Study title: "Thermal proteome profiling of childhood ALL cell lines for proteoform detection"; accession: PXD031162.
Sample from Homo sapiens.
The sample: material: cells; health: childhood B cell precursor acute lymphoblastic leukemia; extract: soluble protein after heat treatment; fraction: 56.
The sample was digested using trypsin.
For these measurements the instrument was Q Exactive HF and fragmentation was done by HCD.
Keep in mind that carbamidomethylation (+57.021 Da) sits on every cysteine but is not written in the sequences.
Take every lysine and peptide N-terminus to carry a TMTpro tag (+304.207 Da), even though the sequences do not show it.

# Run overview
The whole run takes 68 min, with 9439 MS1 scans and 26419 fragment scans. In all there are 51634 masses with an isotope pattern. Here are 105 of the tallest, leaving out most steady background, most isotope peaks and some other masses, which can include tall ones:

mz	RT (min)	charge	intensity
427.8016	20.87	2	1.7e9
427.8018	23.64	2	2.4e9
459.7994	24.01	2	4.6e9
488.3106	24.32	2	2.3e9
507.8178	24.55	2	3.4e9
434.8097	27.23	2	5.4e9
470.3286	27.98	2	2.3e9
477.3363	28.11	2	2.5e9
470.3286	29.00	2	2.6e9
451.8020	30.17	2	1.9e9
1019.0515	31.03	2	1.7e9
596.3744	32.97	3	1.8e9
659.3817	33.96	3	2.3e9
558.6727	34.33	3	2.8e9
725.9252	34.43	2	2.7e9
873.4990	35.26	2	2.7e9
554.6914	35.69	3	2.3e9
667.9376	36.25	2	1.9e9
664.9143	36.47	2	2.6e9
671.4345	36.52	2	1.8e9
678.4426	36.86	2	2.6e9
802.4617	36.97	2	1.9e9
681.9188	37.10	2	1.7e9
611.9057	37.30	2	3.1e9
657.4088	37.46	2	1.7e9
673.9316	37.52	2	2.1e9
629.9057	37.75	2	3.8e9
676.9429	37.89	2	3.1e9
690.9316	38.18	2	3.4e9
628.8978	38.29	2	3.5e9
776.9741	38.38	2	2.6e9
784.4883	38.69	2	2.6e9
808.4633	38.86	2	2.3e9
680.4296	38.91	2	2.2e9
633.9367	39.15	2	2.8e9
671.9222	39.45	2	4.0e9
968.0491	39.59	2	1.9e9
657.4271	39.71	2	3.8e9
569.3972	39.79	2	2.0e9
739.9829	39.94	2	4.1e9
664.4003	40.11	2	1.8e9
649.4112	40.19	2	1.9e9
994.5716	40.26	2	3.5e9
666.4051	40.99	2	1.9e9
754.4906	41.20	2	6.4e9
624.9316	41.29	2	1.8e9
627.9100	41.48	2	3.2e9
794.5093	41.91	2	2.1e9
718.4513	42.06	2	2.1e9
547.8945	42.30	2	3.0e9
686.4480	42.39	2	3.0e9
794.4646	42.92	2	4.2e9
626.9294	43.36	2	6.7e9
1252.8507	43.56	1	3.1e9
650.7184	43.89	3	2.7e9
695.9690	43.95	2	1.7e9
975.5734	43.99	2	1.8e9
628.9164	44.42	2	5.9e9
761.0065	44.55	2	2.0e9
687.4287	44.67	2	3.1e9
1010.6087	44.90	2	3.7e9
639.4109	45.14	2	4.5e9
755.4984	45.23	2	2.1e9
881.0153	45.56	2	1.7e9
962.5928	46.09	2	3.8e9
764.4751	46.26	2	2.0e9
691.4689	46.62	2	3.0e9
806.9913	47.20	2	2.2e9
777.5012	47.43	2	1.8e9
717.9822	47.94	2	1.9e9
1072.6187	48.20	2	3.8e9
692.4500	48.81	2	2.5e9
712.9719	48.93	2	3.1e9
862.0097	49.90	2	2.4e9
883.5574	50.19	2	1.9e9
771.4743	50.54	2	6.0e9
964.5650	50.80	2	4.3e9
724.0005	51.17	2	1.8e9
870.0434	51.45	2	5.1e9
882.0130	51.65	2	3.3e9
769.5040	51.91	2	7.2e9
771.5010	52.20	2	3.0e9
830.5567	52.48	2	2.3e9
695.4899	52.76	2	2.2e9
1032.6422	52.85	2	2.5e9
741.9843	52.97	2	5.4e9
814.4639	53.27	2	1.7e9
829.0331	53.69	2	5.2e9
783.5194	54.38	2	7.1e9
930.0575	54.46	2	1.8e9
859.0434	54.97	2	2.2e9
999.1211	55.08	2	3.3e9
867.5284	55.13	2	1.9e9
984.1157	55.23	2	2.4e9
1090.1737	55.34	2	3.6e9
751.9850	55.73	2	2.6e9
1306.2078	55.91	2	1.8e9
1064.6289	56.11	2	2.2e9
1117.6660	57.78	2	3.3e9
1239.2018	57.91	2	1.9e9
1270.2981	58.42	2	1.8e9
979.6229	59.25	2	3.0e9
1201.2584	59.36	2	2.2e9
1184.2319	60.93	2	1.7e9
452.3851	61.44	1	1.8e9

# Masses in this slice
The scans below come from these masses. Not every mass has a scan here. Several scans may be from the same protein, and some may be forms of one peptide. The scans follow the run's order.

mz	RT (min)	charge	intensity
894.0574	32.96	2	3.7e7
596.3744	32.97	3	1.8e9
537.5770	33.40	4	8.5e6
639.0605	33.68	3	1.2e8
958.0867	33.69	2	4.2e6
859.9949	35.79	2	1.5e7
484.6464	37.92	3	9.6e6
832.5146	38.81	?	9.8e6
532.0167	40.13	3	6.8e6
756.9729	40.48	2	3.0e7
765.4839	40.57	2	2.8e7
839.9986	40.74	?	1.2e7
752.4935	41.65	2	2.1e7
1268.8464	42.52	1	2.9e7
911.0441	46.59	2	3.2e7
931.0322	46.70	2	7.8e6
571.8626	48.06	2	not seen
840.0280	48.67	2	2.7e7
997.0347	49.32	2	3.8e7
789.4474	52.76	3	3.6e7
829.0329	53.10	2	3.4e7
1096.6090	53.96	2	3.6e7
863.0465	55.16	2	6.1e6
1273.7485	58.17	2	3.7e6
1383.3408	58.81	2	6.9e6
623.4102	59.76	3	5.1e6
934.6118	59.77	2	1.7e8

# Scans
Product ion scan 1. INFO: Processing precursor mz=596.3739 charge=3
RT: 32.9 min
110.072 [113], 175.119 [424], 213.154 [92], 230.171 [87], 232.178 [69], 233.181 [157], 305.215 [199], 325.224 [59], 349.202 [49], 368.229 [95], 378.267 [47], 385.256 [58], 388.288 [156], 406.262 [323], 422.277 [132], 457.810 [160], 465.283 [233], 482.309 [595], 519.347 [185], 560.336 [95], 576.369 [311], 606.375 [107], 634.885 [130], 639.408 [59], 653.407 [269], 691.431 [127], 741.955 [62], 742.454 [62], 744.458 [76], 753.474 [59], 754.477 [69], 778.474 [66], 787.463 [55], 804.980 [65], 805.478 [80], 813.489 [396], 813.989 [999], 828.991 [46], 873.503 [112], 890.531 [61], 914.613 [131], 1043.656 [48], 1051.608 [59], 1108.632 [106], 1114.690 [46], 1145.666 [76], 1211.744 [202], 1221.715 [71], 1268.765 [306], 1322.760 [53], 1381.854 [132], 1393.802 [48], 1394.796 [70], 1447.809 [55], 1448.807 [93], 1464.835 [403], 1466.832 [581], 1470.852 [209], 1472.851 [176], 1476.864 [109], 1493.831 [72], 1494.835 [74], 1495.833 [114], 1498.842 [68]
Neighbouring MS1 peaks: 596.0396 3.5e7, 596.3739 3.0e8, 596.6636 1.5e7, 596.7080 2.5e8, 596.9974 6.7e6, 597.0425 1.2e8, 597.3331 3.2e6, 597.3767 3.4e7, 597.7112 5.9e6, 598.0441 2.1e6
Ions assigned: {"175.119": "y1", "385.256": "y3", "482.309": "y4", "914.613": "y5", "457.810": "y5²⁺", "1043.656": "y6", "1114.690": "y7", "1211.744": "y8", "606.375": "y8²⁺", "1268.765": "y9", "634.885": "y9²⁺", "1381.854": "y10", "691.431": "y10²⁺", "406.262": "b1", "519.347": "b2", "576.369": "b3", "744.458": "b5", "873.503": "b6", "653.407": "b7²⁺", "368.229": "y3-NH3", "465.283": "y4-NH3", "378.267": "a1", "305.215": "cleaved tag"}
Putative peptide: TLGPAEKPPLR
Conf.: 99%
Could also be: n/a

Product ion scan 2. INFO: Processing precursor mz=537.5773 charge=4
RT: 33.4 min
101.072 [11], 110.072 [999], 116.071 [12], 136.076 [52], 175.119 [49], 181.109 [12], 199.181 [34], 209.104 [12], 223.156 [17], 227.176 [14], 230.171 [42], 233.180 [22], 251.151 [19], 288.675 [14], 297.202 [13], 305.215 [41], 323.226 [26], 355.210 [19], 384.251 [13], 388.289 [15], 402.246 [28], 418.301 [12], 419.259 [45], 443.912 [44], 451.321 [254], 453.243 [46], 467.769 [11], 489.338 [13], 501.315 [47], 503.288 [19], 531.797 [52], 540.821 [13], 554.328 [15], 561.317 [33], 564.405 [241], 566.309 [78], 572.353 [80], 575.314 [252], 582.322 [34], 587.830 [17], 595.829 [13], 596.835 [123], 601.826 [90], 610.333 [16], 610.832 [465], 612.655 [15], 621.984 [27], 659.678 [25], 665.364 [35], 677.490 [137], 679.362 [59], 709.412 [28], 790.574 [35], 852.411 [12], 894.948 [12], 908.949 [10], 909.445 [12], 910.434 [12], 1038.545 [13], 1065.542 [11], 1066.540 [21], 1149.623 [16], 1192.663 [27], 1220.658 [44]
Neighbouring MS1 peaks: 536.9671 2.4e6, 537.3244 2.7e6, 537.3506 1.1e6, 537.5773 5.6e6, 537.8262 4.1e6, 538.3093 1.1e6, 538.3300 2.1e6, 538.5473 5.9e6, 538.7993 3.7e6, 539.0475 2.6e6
Ions assigned: {"451.321": "y1", "564.405": "y2", "677.490": "y3", "790.574": "y4", "288.675": "b2²⁺", "467.769": "b6²⁺", "503.288": "b7²⁺", "531.797": "b8²⁺", "1149.623": "b9", "575.314": "b9²⁺", "1220.658": "b10", "610.832": "b10²⁺", "679.362": "b11²⁺", "453.243": "b11³⁺", "566.309": "b9-H2O²⁺", "601.826": "b10-H2O²⁺", "1192.663": "a10", "181.109": "AH-CO internal", "199.181": "LI-CO internal", "209.104": "AH internal", "223.156": "HL-CO internal", "227.176": "LI internal", "251.151": "HL internal", "110.072": "imm H", "305.215": "cleaved tag"}
Putative peptide: RDSLGTAGSAHLIIK
Conf.: 95%
Could also be: n/a

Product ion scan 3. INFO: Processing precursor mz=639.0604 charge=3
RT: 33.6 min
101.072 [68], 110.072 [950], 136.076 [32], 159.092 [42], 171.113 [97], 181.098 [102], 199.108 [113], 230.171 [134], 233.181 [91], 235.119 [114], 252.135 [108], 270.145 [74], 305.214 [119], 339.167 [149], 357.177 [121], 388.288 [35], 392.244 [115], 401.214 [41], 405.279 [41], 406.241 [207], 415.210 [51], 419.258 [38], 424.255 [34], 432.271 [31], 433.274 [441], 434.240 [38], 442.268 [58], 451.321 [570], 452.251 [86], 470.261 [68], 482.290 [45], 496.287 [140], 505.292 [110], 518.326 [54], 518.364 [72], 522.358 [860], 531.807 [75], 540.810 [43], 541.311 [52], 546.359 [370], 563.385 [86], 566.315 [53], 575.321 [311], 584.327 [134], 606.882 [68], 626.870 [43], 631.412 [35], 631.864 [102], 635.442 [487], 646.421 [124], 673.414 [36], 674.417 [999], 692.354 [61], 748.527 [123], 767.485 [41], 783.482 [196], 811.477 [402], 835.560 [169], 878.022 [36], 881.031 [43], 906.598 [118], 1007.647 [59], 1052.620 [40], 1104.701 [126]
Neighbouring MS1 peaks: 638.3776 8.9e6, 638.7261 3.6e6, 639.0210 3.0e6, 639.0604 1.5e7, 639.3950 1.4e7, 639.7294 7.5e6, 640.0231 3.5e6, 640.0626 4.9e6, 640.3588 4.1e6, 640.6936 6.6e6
Ions assigned: {"451.321": "y1", "522.358": "y2", "635.442": "y3", "748.527": "y4", "835.560": "y5", "906.598": "y6", "1007.647": "y7", "1104.701": "y8", "433.274": "b1", "546.359": "b2", "674.417": "b3", "811.477": "b4", "406.241": "b4²⁺", "505.292": "b6²⁺", "540.810": "b7²⁺", "584.327": "b8²⁺", "496.287": "b6-H2O²⁺", "531.807": "b7-H2O²⁺", "575.321": "b8-H2O²⁺", "631.864": "b9-H2O²⁺", "405.279": "a1", "518.364": "a2", "646.421": "a3", "783.482": "a4", "171.113": "PT-CO internal", "181.098": "PT-H2O internal", "199.108": "PT internal", "235.119": "HP internal", "252.135": "PTA-H2O internal", "270.145": "PTA internal", "357.177": "PTAS internal", "470.261": "PTASL internal", "101.072": "imm Q", "110.072": "imm H", "305.214": "cleaved tag", "541.311": "b7²⁺ isotope"}
Putative peptide: QIQHPTASLIAK
Conf.: 99%
Could also be: n/a

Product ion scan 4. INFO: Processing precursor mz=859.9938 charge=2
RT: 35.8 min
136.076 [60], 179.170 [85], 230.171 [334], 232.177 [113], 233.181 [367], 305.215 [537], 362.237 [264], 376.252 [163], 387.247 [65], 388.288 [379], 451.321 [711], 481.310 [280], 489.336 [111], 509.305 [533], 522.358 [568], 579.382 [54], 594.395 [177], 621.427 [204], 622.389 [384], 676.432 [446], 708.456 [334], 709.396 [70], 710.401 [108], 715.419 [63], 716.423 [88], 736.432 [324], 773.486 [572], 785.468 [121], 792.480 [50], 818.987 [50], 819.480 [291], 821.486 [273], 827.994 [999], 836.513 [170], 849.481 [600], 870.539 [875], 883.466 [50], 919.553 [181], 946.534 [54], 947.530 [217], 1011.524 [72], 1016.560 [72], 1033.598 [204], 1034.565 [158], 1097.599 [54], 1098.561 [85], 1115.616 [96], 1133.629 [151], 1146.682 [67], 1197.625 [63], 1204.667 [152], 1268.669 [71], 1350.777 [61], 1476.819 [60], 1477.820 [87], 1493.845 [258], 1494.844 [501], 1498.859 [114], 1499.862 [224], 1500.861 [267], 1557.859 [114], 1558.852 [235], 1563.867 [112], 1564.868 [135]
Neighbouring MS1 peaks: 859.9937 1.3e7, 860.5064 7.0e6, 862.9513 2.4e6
Ions assigned: {"451.321": "y1", "522.358": "y2", "621.427": "y3", "708.456": "y4", "836.513": "y5", "1097.599": "y7", "362.237": "b1", "509.305": "b2", "622.389": "b3", "736.432": "b4", "883.466": "b5", "1011.524": "b6", "1098.561": "b7", "1197.625": "b8", "1268.669": "b9", "919.553": "y6-CH4SO", "1033.598": "y7-CH4SO", "1146.682": "y8-CH4SO", "947.530": "b6-CH4SO", "1034.565": "b7-CH4SO", "1133.629": "b8-CH4SO", "1204.667": "b9-CH4SO", "481.310": "a2", "594.395": "a3", "827.994": "parent-CH4SO²⁺", "305.215": "cleaved tag"}
Putative peptide: GFINM[+15.9949]QSVAK
Conf.: 99%
Could also be: n/a

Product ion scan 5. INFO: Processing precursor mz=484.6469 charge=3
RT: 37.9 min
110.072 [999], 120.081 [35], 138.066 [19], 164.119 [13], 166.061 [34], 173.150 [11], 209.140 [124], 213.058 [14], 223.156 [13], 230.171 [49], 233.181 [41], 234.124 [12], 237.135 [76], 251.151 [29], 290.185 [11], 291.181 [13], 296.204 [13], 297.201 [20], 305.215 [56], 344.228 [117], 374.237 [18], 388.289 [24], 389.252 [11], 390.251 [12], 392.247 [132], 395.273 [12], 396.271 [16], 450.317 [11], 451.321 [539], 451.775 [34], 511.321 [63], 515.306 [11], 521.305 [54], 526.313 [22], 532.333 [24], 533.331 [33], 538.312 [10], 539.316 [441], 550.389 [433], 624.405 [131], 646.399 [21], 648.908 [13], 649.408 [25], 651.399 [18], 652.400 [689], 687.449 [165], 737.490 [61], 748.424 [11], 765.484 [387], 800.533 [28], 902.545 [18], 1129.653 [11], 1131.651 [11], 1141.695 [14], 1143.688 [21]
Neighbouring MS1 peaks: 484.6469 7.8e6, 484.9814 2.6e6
Ions assigned: {"451.321": "y1", "550.389": "y2", "687.449": "y3", "344.228": "y3²⁺", "800.533": "y4", "392.247": "b1", "539.316": "b2", "652.400": "b3", "765.484": "b4", "902.545": "b5", "451.775": "b5²⁺", "521.305": "b2-H2O", "511.321": "a2", "624.405": "a3", "737.490": "a4", "209.140": "HV-CO internal", "223.156": "IH-CO internal", "237.135": "HV internal", "251.151": "IH internal", "110.072": "imm H", "120.081": "imm F", "305.215": "cleaved tag"}
Putative peptide: SFLIHVK
Conf.: 99%
Could also be: n/a

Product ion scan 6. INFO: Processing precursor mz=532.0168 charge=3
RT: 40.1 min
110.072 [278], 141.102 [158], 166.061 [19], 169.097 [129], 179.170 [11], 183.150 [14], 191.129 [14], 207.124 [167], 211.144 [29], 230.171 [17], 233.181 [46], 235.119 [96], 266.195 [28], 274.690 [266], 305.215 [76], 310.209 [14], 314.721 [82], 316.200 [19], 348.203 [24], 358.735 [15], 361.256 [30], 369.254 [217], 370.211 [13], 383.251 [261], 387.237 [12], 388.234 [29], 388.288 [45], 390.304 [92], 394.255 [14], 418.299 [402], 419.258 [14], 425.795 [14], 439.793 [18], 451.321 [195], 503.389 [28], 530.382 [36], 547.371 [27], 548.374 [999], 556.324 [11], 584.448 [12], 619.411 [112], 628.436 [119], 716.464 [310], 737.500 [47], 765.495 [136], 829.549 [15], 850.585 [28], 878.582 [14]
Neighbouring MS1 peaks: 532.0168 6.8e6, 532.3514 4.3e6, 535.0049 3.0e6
Ions assigned: {"451.321": "y1", "548.374": "y2", "274.690": "y2²⁺", "619.411": "y3", "310.209": "y3²⁺", "716.464": "y4", "358.735": "y4²⁺", "829.549": "y5", "418.299": "b1", "628.436": "b3", "765.495": "b4", "383.251": "b4²⁺", "878.582": "b5", "439.793": "b5²⁺", "390.304": "a1", "503.389": "a2", "737.500": "a4", "850.585": "a5", "141.102": "PA-CO internal", "169.097": "PA internal", "183.150": "IP-CO internal", "207.124": "PH-CO internal", "211.144": "IP internal", "235.119": "PH internal", "348.203": "IPH internal", "110.072": "imm H", "305.215": "cleaved tag"}
Putative peptide: IIPHLPAPK
Conf.: 99%
Could also be: n/a

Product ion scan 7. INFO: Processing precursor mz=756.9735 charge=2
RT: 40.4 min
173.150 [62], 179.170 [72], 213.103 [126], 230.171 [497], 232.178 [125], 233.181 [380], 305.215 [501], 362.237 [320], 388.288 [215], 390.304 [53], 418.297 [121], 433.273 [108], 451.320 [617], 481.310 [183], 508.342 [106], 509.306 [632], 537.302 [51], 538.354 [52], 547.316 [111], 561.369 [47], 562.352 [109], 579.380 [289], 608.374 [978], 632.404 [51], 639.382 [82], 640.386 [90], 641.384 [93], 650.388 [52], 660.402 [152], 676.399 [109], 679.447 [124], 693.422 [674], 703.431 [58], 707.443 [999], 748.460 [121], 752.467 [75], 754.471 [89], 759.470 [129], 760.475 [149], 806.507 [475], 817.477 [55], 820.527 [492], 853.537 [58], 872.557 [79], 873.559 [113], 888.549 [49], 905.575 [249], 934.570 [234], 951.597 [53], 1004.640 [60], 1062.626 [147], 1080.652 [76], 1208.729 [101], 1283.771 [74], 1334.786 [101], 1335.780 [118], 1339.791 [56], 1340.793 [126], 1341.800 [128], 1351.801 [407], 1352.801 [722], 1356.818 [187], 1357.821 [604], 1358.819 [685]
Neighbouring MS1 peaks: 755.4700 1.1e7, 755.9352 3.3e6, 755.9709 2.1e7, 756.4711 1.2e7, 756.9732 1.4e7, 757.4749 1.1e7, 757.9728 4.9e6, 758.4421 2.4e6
Ions assigned: {"451.320": "y1", "579.380": "y2", "693.422": "y3", "806.507": "y4", "905.575": "y5", "1004.640": "y6", "362.237": "b1", "509.306": "b2", "608.374": "b3", "707.443": "b4", "820.527": "b5", "934.570": "b6", "1062.626": "b7", "561.369": "y2-H2O", "562.352": "y2-NH3", "676.399": "y3-NH3", "888.549": "y5-NH3", "481.310": "a2", "679.447": "a4", "748.460": "parent-NH3²⁺", "305.215": "cleaved tag"}
Putative peptide: GFVVINQK
Conf.: 99%
Could also be: n/a

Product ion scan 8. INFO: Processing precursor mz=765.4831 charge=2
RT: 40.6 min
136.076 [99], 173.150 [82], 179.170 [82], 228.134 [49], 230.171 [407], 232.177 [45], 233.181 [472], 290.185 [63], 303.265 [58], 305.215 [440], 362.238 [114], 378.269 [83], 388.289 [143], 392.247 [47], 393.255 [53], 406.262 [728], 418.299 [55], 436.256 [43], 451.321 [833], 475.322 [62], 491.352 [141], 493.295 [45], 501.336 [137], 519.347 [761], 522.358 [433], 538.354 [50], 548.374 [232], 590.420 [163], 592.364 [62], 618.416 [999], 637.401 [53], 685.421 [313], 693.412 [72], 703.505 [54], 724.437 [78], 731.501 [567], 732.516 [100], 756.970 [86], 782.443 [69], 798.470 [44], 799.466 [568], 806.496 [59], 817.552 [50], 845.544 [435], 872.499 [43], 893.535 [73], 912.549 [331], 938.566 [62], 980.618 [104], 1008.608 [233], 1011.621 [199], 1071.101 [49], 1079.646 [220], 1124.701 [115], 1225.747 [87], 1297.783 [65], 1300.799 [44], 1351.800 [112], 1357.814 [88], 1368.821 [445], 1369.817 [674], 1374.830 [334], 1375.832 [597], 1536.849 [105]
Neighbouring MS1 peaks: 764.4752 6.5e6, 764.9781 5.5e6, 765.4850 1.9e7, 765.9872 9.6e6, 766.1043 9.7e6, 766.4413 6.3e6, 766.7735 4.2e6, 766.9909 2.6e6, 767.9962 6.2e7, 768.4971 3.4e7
Ions assigned: {"451.321": "y1", "522.358": "y2", "685.421": "y3", "799.466": "y4", "912.549": "y5", "1011.621": "y6", "1124.701": "y7", "406.262": "b1", "519.347": "b2", "618.416": "b3", "731.501": "b4", "845.544": "b5", "1008.608": "b6", "1079.646": "b7", "782.443": "y4-NH3", "501.336": "b2-H2O", "378.269": "a1", "491.352": "a2", "590.420": "a3", "703.505": "a4", "817.552": "a5", "980.618": "a6", "756.970": "parent-NH3²⁺", "228.134": "IN internal", "136.076": "imm Y", "305.215": "cleaved tag"}
Putative peptide: TIVINYAK
Conf.: 99%
Could also be: n/a

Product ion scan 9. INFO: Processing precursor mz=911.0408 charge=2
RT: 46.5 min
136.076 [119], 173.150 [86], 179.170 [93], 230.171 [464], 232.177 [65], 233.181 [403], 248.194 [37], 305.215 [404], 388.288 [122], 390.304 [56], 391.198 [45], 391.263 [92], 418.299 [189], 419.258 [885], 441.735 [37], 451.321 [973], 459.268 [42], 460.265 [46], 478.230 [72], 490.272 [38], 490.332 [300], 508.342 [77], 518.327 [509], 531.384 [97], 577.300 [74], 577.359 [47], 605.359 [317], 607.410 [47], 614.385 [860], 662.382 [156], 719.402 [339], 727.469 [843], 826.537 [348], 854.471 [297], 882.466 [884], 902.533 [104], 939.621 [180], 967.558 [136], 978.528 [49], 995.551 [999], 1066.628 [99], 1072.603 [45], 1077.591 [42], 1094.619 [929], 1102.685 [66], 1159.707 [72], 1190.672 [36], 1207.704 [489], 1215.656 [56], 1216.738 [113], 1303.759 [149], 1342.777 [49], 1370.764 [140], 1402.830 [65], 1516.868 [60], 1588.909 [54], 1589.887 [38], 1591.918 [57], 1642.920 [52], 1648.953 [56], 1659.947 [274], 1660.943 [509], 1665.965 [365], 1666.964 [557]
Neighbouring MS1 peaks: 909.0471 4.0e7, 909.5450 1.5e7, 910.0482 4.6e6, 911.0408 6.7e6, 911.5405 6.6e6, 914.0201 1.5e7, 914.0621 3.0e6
Ions assigned: {"451.321": "y1", "614.385": "y2", "727.469": "y3", "826.537": "y4", "939.621": "y5", "1102.685": "y6", "1159.707": "y7", "1216.738": "y8", "1303.759": "y9", "1402.830": "y10", "419.258": "b1", "518.327": "b2", "605.359": "b3", "662.382": "b4", "719.402": "b5", "882.466": "b6", "995.551": "b7", "1094.619": "b8", "1207.704": "b9", "1370.764": "b10", "978.528": "b7-NH3", "1077.591": "b8-NH3", "1190.672": "b9-NH3", "391.263": "a1", "490.332": "a2", "577.359": "a3", "854.471": "a6", "967.558": "a7", "1066.628": "a8", "1342.777": "a10", "902.533": "parent-NH3²⁺", "391.198": "GGYL internal", "136.076": "imm Y", "305.215": "cleaved tag"}
Putative peptide: NVSGGYLVLYK
Conf.: 99%
Could also be: n/a

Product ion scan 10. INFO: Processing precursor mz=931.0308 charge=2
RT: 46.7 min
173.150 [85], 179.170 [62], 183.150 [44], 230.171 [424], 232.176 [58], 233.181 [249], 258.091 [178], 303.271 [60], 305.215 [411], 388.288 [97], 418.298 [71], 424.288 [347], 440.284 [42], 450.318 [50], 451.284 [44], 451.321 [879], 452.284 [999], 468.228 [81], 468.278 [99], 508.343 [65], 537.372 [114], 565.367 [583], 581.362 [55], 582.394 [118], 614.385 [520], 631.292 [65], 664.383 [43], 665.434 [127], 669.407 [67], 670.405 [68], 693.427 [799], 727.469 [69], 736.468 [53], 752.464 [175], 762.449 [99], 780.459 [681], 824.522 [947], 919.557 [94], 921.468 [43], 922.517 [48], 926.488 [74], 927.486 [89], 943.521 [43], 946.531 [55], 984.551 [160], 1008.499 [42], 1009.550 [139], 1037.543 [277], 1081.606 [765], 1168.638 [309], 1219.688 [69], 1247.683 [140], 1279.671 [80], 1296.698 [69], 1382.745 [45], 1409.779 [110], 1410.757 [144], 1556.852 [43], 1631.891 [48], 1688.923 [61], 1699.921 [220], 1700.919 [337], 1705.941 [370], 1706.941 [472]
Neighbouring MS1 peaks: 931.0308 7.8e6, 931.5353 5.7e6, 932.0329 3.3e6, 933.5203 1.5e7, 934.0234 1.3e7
Ions assigned: {"451.321": "y1", "614.385": "y2", "727.469": "y3", "824.522": "y4", "984.551": "y5", "1081.606": "y6", "1168.638": "y7", "1296.698": "y8", "1409.779": "y9", "452.284": "b1", "565.367": "b2", "693.427": "b3", "780.459": "b4", "1037.543": "b6", "1247.683": "b8", "1279.671": "y8-NH3", "762.449": "b4-H2O", "424.288": "a1", "537.372": "a2", "665.434": "a3", "752.464": "a4", "1009.550": "a6", "1219.688": "a8", "922.517": "parent-NH3²⁺", "258.091": "PC internal", "468.228": "PCPL internal", "631.292": "PCPLY internal", "305.215": "cleaved tag"}
Putative peptide: FLQSPCPLYK
Conf.: 99%
Could also be: n/a

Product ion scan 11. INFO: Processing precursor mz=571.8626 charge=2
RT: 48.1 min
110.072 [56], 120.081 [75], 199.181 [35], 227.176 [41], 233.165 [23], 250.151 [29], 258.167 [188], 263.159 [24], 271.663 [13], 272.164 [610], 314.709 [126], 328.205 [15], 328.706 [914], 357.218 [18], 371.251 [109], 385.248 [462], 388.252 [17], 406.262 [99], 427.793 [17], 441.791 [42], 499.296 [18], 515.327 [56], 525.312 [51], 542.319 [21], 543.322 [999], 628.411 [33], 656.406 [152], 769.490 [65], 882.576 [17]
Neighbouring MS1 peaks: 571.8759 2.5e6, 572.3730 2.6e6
Ions assigned: -
Putative peptide: not identified

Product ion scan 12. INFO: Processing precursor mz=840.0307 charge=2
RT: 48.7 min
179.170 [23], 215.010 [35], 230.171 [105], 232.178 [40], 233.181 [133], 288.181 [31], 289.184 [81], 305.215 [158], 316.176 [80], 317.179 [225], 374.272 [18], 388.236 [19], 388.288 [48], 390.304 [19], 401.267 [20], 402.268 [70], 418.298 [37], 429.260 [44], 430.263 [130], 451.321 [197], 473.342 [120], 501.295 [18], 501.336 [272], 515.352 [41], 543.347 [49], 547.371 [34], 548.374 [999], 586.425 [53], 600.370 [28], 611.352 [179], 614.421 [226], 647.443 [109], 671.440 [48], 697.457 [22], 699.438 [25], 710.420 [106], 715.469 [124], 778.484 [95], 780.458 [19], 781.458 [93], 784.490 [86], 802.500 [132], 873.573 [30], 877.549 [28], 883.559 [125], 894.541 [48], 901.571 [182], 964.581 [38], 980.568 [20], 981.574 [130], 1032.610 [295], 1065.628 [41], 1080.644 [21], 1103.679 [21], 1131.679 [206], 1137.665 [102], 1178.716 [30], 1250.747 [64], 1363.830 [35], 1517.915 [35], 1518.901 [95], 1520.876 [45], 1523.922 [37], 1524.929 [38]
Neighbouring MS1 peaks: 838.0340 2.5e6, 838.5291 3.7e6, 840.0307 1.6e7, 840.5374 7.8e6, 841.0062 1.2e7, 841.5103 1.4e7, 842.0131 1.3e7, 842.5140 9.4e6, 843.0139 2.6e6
Ions assigned: {"451.321": "y1", "548.374": "y2", "647.443": "y3", "778.484": "y4", "877.549": "y5", "964.581": "y6", "1065.628": "y7", "1178.716": "y8", "402.268": "b1", "501.336": "b2", "614.421": "b3", "715.469": "b4", "802.500": "b5", "901.571": "b6", "1032.610": "b7", "1131.679": "b8", "697.457": "b4-H2O", "784.490": "b5-H2O", "883.559": "b6-H2O", "374.272": "a1", "473.342": "a2", "586.425": "a3", "873.573": "a6", "1103.679": "a8", "305.215": "cleaved tag"}
Putative peptide: PVLTSVMVPK
Conf.: 90%
Could also be: n/a

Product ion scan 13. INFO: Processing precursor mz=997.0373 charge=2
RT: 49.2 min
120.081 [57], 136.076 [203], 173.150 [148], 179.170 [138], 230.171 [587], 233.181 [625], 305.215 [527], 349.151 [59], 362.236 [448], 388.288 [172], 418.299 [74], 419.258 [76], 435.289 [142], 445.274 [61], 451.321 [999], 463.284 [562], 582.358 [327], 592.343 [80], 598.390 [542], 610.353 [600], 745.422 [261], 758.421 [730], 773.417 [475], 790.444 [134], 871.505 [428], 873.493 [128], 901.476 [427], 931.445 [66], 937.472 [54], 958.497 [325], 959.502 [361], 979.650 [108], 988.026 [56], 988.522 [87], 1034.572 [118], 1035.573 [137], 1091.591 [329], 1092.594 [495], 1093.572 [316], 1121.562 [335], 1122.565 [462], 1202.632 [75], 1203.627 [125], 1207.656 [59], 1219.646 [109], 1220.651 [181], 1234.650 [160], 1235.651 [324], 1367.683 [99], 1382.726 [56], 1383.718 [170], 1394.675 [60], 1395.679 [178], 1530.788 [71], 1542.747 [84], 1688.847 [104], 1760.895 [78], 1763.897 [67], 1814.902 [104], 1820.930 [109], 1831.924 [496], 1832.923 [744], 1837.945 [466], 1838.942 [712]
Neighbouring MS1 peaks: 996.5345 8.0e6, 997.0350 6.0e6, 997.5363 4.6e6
Ions assigned: {"451.321": "y1", "598.390": "y2", "758.421": "y3", "871.505": "y4", "1034.572": "y5", "1091.591": "y6", "1219.646": "y7", "362.236": "b1", "463.284": "b2", "610.353": "b3", "773.417": "b4", "901.476": "b5", "958.497": "b6", "1121.562": "b7", "1234.650": "b8", "1394.675": "b9", "1202.632": "y7-NH3", "445.274": "b2-H2O", "592.343": "b3-H2O", "435.289": "a2", "582.358": "a3", "745.422": "a4", "1093.572": "a7", "988.026": "parent-NH3²⁺", "349.151": "YQG internal", "120.081": "imm F", "136.076": "imm Y", "305.215": "cleaved tag", "959.502": "b6 isotope", "988.522": "parent-NH3²⁺ isotope", "1035.573": "y5 isotope", "1092.594": "y6 isotope", "1122.565": "b7 isotope", "1203.627": "y7-NH3 isotope", "1220.651": "y7 isotope", "1235.651": "b8 isotope", "1395.679": "b9 isotope"}
Putative peptide: GTFYQGYLCFK with an M+1 precursor
Conf.: 99%
Could also be: n/a

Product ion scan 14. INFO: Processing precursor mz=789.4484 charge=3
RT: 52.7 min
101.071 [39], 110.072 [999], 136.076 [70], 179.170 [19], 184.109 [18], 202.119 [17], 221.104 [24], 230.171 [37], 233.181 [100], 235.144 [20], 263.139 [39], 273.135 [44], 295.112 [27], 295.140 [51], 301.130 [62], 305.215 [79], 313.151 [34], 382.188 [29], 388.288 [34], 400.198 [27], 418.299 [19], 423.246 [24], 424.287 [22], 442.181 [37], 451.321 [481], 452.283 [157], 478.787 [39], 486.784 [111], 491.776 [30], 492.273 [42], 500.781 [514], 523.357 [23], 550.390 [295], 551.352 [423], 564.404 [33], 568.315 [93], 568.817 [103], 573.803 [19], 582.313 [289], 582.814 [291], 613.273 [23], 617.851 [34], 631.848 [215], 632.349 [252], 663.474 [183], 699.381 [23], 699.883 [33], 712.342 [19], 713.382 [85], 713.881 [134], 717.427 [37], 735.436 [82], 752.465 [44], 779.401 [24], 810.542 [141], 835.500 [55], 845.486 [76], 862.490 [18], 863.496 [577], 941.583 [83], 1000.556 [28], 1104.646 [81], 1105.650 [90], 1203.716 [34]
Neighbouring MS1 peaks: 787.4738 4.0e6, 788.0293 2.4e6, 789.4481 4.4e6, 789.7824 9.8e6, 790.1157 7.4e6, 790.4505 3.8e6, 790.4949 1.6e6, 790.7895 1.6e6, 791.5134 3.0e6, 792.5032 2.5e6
Ions assigned: {"451.321": "y1", "550.390": "y2", "663.474": "y3", "810.542": "y4", "941.583": "y5", "1104.646": "y6", "1203.716": "y7", "452.283": "b1", "551.352": "b2", "735.436": "b4", "863.496": "b5", "1000.556": "b6", "500.781": "b6²⁺", "582.313": "b7²⁺", "631.848": "b8²⁺", "713.382": "b9²⁺", "717.427": "b4-H2O", "845.486": "b5-H2O", "491.776": "b6-H2O²⁺", "492.273": "b6-NH3²⁺", "573.803": "b7-NH3²⁺", "424.287": "a1", "523.357": "a2", "835.500": "a5", "235.144": "YV-CO internal", "263.139": "YV internal", "273.135": "HY-CO internal", "295.112": "YM internal", "295.140": "PSQ-H2O internal", "301.130": "HY internal", "313.151": "PSQ internal", "400.198": "HYV internal", "442.181": "YMF internal", "613.273": "PSQHY internal", "712.342": "PSQHYV internal", "101.071": "imm Q", "110.072": "imm H", "136.076": "imm Y", "305.215": "cleaved tag", "582.814": "b7²⁺ isotope", "632.349": "b8²⁺ isotope", "713.881": "b9²⁺ isotope", "1105.650": "y6 isotope"}
Putative peptide: FVPSQHYVYMFLVK
Conf.: 99%
Could also be: n/a

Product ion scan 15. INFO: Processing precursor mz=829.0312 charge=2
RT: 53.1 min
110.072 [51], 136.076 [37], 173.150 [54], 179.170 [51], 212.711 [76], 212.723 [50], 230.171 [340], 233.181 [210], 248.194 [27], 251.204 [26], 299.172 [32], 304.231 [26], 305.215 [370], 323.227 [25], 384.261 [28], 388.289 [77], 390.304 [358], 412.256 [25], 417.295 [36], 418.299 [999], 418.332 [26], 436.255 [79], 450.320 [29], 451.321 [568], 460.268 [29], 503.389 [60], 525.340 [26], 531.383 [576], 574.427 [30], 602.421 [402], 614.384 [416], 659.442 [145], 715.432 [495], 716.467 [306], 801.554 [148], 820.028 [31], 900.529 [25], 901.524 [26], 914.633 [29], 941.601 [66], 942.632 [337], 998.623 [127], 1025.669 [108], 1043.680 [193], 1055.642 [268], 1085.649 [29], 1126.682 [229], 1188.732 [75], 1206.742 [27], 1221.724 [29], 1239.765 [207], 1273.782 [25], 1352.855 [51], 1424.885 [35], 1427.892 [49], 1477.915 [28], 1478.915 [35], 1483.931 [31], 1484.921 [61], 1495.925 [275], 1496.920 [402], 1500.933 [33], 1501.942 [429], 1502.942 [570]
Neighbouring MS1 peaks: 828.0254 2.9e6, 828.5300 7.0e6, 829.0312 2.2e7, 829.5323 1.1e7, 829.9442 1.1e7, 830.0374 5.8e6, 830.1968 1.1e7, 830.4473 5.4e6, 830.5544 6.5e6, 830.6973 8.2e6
Ions assigned: {"451.321": "y1", "614.384": "y2", "715.432": "y3", "941.601": "y5", "998.623": "y6", "1055.642": "y7", "1126.682": "y8", "1239.765": "y9", "418.299": "b1", "531.383": "b2", "602.421": "b3", "659.442": "b4", "716.467": "b5", "942.632": "b7", "1043.680": "b8", "1206.742": "b9", "1025.669": "b8-H2O", "1188.732": "b9-H2O", "390.304": "a1", "503.389": "a2", "574.427": "a3", "914.633": "a7", "820.028": "parent-H2O²⁺", "299.172": "LAGG internal", "136.076": "imm Y", "305.215": "cleaved tag"}
Putative peptide: LLAGGLLTYK
Conf.: 99%
Could also be: n/a

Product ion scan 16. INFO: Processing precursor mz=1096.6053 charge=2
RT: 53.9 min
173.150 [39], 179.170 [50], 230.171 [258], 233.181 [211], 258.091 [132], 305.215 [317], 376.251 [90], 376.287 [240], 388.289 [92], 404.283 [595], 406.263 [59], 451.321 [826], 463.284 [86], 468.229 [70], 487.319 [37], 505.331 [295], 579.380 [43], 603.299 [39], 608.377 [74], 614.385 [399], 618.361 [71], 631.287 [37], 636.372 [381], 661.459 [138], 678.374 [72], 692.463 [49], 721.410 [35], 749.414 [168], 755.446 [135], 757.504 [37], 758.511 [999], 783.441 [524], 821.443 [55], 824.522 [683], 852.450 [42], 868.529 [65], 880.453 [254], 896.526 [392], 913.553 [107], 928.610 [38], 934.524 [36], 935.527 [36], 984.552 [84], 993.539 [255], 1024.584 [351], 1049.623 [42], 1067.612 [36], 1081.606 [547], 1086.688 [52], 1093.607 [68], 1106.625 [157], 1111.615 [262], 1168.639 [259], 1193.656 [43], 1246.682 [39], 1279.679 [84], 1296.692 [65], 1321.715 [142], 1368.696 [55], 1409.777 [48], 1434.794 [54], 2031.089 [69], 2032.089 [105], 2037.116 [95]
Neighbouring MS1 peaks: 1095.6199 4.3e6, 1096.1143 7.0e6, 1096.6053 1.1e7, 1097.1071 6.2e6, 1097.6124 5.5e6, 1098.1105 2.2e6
Compared with scan 10, this peptide measures about 331.15 Da heavier. Shared peaks include that scan's y1, y2, y4, y5, y6, y7, y8 and y9. Shifted by that mass: that scan's b1 to 783.441 (b4 here), b2 to 896.526 (b5 here), b3 to 1024.584 (b6 here), b4 to 1111.615 (b7 here), b6 to 1368.696 (b9 here).
Ions assigned: {"451.321": "y1", "614.385": "y2", "824.522": "y4", "984.552": "y5", "1081.606": "y6", "1168.639": "y7", "1296.692": "y8", "1409.777": "y9", "404.283": "b1", "505.331": "b2", "636.372": "b3", "783.441": "b4", "896.526": "b5", "1024.584": "b6", "1111.615": "b7", "1368.696": "b9", "1279.679": "y8-NH3", "487.319": "b2-H2O", "618.361": "b3-H2O", "1093.607": "b7-H2O", "376.287": "a1", "608.377": "a3", "755.446": "a4", "868.529": "a5", "258.091": "PC internal", "468.229": "PCPL internal", "305.215": "cleaved tag"}
Putative peptide: VTMFLQSPCPLYK
Conf.: 90%
Could also be: n/a
Probably mixed in: ASTNAMLISAGLPPLK, 2+, precursor 1096.65. Ions: b2 463.284, y3 661.459, b4 678.374, b5 749.414, y4 758.511, b6 880.453, y6 928.610, b7 993.539, y8 1086.688, b8 1106.625, b9 1193.656, b11 1321.715, b12 1434.794

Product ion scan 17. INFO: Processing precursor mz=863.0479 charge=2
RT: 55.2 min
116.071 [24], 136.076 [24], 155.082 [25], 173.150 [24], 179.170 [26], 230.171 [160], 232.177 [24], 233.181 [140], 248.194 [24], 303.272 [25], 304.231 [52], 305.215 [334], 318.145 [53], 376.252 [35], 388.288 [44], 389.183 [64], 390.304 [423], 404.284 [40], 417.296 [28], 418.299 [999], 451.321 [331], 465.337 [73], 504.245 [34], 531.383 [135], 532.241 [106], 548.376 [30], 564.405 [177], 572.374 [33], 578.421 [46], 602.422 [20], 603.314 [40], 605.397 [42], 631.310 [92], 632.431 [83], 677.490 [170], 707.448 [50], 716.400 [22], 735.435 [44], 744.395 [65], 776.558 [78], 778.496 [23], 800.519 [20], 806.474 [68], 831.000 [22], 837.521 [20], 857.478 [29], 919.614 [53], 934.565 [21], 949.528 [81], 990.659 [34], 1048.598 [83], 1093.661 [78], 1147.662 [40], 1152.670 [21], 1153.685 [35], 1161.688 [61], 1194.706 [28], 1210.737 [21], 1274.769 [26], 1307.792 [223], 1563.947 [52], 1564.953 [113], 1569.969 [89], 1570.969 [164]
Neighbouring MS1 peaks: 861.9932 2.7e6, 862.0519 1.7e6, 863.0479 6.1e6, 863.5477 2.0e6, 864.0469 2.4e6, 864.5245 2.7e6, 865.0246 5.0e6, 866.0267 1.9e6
Ions assigned: {"451.321": "y1", "564.405": "y2", "677.490": "y3", "776.558": "y4", "919.614": "y5", "990.659": "y6", "1210.737": "y8", "1307.792": "y9", "418.299": "b1", "572.374": "b3", "735.435": "b4", "806.474": "b5", "949.528": "b6", "1048.598": "b7", "1161.688": "b8", "1274.769": "b9", "390.304": "a1", "155.082": "PG internal", "318.145": "PGY internal", "389.183": "PGYA internal", "532.241": "PGYAE[+14.0157] internal", "631.310": "PGYAE[+14.0157]V internal", "136.076": "imm Y", "305.215": "cleaved tag"}
Putative peptide: LPGYAE[+14.0157]VLLK
Conf.: 90%
Could also be: n/a

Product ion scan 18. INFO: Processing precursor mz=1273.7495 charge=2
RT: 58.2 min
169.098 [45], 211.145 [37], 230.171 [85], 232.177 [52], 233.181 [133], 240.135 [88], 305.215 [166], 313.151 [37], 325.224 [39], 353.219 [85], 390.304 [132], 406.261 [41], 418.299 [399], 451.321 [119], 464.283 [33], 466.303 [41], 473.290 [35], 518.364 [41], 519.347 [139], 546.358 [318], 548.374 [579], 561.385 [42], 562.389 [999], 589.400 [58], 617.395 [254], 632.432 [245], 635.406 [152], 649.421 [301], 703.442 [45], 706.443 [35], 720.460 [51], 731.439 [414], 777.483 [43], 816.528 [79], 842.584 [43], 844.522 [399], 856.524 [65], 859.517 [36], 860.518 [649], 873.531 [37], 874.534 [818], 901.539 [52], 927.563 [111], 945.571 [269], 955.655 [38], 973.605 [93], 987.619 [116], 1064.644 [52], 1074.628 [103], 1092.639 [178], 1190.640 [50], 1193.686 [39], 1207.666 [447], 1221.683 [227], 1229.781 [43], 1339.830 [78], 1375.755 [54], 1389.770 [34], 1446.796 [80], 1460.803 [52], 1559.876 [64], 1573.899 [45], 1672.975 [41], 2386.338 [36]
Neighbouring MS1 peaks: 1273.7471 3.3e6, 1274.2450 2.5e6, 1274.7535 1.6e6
Ions assigned: -
Putative peptide: unknown

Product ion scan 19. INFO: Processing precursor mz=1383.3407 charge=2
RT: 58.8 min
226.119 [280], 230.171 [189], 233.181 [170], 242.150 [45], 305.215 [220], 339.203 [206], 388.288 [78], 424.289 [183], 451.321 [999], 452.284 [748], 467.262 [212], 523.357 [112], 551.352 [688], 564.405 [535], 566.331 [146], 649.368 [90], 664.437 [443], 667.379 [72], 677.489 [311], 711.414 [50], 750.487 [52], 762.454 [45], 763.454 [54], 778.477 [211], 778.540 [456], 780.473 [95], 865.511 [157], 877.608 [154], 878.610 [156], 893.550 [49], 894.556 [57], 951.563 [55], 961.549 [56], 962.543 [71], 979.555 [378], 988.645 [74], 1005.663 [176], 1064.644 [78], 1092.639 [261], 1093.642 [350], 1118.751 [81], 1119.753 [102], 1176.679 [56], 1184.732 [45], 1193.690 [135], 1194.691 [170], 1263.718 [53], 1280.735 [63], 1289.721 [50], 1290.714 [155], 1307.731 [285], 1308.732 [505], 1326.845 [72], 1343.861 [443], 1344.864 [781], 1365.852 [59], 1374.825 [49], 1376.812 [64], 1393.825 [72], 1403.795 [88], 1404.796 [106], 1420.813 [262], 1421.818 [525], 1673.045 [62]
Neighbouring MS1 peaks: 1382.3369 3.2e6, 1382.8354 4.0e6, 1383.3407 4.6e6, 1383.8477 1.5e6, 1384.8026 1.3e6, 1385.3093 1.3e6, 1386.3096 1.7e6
Ions assigned: {"451.321": "y1", "564.405": "y2", "677.489": "y3", "778.540": "y4", "877.608": "y5", "1005.663": "y6", "1118.751": "y7", "1343.861": "y9", "452.284": "b1", "551.352": "b2", "664.437": "b3", "778.477": "b4", "865.511": "b5", "979.555": "b6", "1092.639": "b7", "1193.690": "b8", "1307.731": "b9", "1420.813": "b10", "988.645": "y6-NH3", "1326.845": "y9-NH3", "961.549": "b6-H2O", "1289.721": "b9-H2O", "1290.714": "b9-NH3", "1403.795": "b10-NH3", "424.289": "a1", "523.357": "a2", "750.487": "a4", "951.563": "a6", "1064.644": "a7", "226.119": "PQ internal", "242.150": "QI internal", "339.203": "IPQ internal", "467.262": "PQIQ internal", "566.331": "PQIQV internal", "667.379": "PQIQVT internal", "305.215": "cleaved tag", "878.610": "y5 isotope", "1093.642": "b7 isotope", "1119.753": "y7 isotope", "1194.691": "b8 isotope", "1308.732": "b9 isotope", "1344.864": "y9 isotope", "1404.796": "b10-NH3 isotope", "1421.818": "b10 isotope"}
Putative peptide: FVLNSNITNIPQIQVTLLK with an M+2 precursor
Conf.: 99%
Could also be: n/a

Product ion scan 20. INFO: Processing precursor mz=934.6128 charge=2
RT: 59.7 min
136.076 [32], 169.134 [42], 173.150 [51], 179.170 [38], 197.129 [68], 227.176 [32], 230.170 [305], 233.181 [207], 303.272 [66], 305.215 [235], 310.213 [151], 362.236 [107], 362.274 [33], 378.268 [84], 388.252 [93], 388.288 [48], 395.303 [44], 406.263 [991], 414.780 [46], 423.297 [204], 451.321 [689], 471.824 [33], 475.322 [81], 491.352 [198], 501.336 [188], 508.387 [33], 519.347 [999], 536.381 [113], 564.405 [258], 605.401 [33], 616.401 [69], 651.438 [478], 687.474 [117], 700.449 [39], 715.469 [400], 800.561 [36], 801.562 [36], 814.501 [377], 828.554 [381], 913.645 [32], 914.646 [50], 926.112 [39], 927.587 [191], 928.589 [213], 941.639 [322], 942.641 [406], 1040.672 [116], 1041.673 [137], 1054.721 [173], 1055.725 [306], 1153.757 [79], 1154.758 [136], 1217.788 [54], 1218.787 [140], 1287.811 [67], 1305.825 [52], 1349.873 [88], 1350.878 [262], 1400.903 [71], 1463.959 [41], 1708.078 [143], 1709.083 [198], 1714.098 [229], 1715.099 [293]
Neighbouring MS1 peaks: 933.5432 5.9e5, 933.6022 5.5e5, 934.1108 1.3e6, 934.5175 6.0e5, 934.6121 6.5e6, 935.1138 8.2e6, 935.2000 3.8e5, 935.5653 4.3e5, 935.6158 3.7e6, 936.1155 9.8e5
Ions assigned: {"451.321": "y1", "564.405": "y2", "651.438": "y3", "814.501": "y4", "927.587": "y5", "1040.672": "y6", "1153.757": "y7", "1349.873": "y9", "406.263": "b1", "519.347": "b2", "616.401": "b3", "715.469": "b4", "828.554": "b5", "941.639": "b6", "1054.721": "b7", "1217.788": "b8", "501.336": "b2-H2O", "378.268": "a1", "491.352": "a2", "687.474": "a4", "800.561": "a5", "913.645": "a6", "169.134": "PV-CO internal", "197.129": "PV internal", "227.176": "LL internal", "310.213": "LPV internal", "423.297": "LPVL internal", "536.381": "PVLLL internal", "136.076": "imm Y", "305.215": "cleaved tag", "801.562": "a5 isotope", "928.589": "y5 isotope", "1041.673": "y6 isotope"}
Putative peptide: TLPVLLLYSIK
Conf.: 99%
Could also be: n/a

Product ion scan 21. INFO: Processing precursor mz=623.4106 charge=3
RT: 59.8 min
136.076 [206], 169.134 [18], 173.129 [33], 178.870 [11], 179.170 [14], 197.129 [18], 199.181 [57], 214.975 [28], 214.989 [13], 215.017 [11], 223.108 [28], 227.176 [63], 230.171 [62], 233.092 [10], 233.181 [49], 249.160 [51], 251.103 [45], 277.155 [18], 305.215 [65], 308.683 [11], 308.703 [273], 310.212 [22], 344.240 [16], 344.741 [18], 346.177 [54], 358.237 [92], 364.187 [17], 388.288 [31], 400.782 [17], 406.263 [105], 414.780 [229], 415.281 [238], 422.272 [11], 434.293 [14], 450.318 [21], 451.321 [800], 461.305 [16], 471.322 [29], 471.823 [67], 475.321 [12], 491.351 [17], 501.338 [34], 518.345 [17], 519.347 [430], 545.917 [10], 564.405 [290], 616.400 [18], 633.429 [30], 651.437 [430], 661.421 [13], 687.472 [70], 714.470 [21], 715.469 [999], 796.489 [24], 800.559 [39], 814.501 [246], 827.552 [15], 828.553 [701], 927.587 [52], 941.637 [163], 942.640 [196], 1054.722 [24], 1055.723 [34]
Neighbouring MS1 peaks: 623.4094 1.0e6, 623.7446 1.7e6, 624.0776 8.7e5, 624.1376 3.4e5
The same neutral mass as scan 20, in a different charge state and at about the same time. The peaks in common include that scan's b5, b6, b7, y1, y2, y3, y4 and y5.
Ions assigned: {"451.321": "y1", "564.405": "y2", "651.437": "y3", "814.501": "y4", "927.587": "y5", "406.263": "b1", "519.347": "b2", "616.400": "b3", "715.469": "b4", "828.553": "b5", "941.637": "b6", "1054.722": "b7", "434.293": "y1-NH3", "633.429": "y3-H2O", "796.489": "y4-H2O", "501.338": "b2-H2O", "491.351": "a2", "687.472": "a4", "800.559": "a5", "169.134": "PV-CO internal", "197.129": "PV internal", "199.181": "LL-CO internal", "223.108": "YS-CO internal", "227.176": "LL internal", "233.092": "YS-H2O internal", "249.160": "LY-CO internal", "251.103": "YS internal", "277.155": "LY internal", "310.212": "LPV internal", "346.177": "LYS-H2O internal", "364.187": "LYS internal", "136.076": "imm Y", "305.215": "cleaved tag"}
Putative peptide: TLPVLLLYSIK
Conf.: 99%
Could also be: n/a

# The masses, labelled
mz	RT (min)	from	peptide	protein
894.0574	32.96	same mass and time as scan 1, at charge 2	TLGPAEKPPLR	RCSD1
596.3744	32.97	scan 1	TLGPAEKPPLR	RCSD1
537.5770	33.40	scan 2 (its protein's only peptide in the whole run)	RDSLGTAGSAHLIIK	BLOC1S5 (rests on one peptide)
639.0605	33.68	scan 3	QIQHPTASLIAK	CCT6A (or a close relative)
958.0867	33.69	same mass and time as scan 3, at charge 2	QIQHPTASLIAK	CCT6A (or a close relative)
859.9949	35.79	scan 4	GFINM[+15.9949]QSVAK	DIDO1
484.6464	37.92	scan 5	SFLIHVK	BIRC6
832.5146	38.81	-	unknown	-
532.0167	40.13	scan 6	IIPHLPAPK	NCF1 (or a close relative)
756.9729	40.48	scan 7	GFVVINQK	CCT6A (or a close relative)
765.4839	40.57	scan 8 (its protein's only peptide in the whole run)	TIVINYAK	EIF2D (rests on one peptide)
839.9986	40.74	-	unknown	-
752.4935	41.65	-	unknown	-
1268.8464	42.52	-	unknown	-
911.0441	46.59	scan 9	NVSGGYLVLYK	BIRC6
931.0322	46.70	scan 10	FLQSPCPLYK	BIRC6
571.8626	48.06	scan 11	unknown	-
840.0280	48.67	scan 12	PVLTSVMVPK	DIDO1
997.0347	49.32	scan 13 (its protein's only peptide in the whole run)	GTFYQGYLCFK with an M+1 precursor	VAV3 (rests on one peptide)
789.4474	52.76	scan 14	FVPSQHYVYMFLVK	NCF1
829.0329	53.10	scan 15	LLAGGLLTYK	BIRC6
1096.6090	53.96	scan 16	VTMFLQSPCPLYK	BIRC6
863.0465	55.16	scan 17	LPGYAE[+14.0157]VLLK	BIRC6
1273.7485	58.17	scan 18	unknown	-
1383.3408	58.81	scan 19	FVLNSNITNIPQIQVTLLK with an M+2 precursor	BIRC6
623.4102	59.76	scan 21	TLPVLLLYSIK	BIRC6
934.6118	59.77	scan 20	TLPVLLLYSIK	BIRC6

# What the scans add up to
- Scans 3 and 7: 2 peptides of T-complex protein 1 subunit zeta (CCT6A, P40227). These scans cover residues 68-79 and 288-295 of its 531 residues. Each could also come from a close relative.
- Scans 4 and 12: 2 peptides of Death-inducer obliterator 1 (DIDO1, Q9BTC0). These scans cover residues 1001-1010 and 1059-1068 of its 2240 residues.
- Scans 5, 9, 10, 15, 16, 17, 19, 20 and 21: 8 peptides of Dual E2 ubiquitin-conjugating enzyme/E3 ubiquitin-protein ligase BIRC6 (BIRC6, Q9NR09). These scans cover residues 567-576, 626-636, 819-829, 1108-1126, 1219-1225, 3822-3834 and 4167-4176 of its 4857 residues.
- Scans 6 and 14: 2 peptides of Neutrophil cytosol factor 1 (NCF1, P14598). These scans cover residues 18-31 and 71-79 of its 390 residues. 1 of the peptides could also come from a close relative.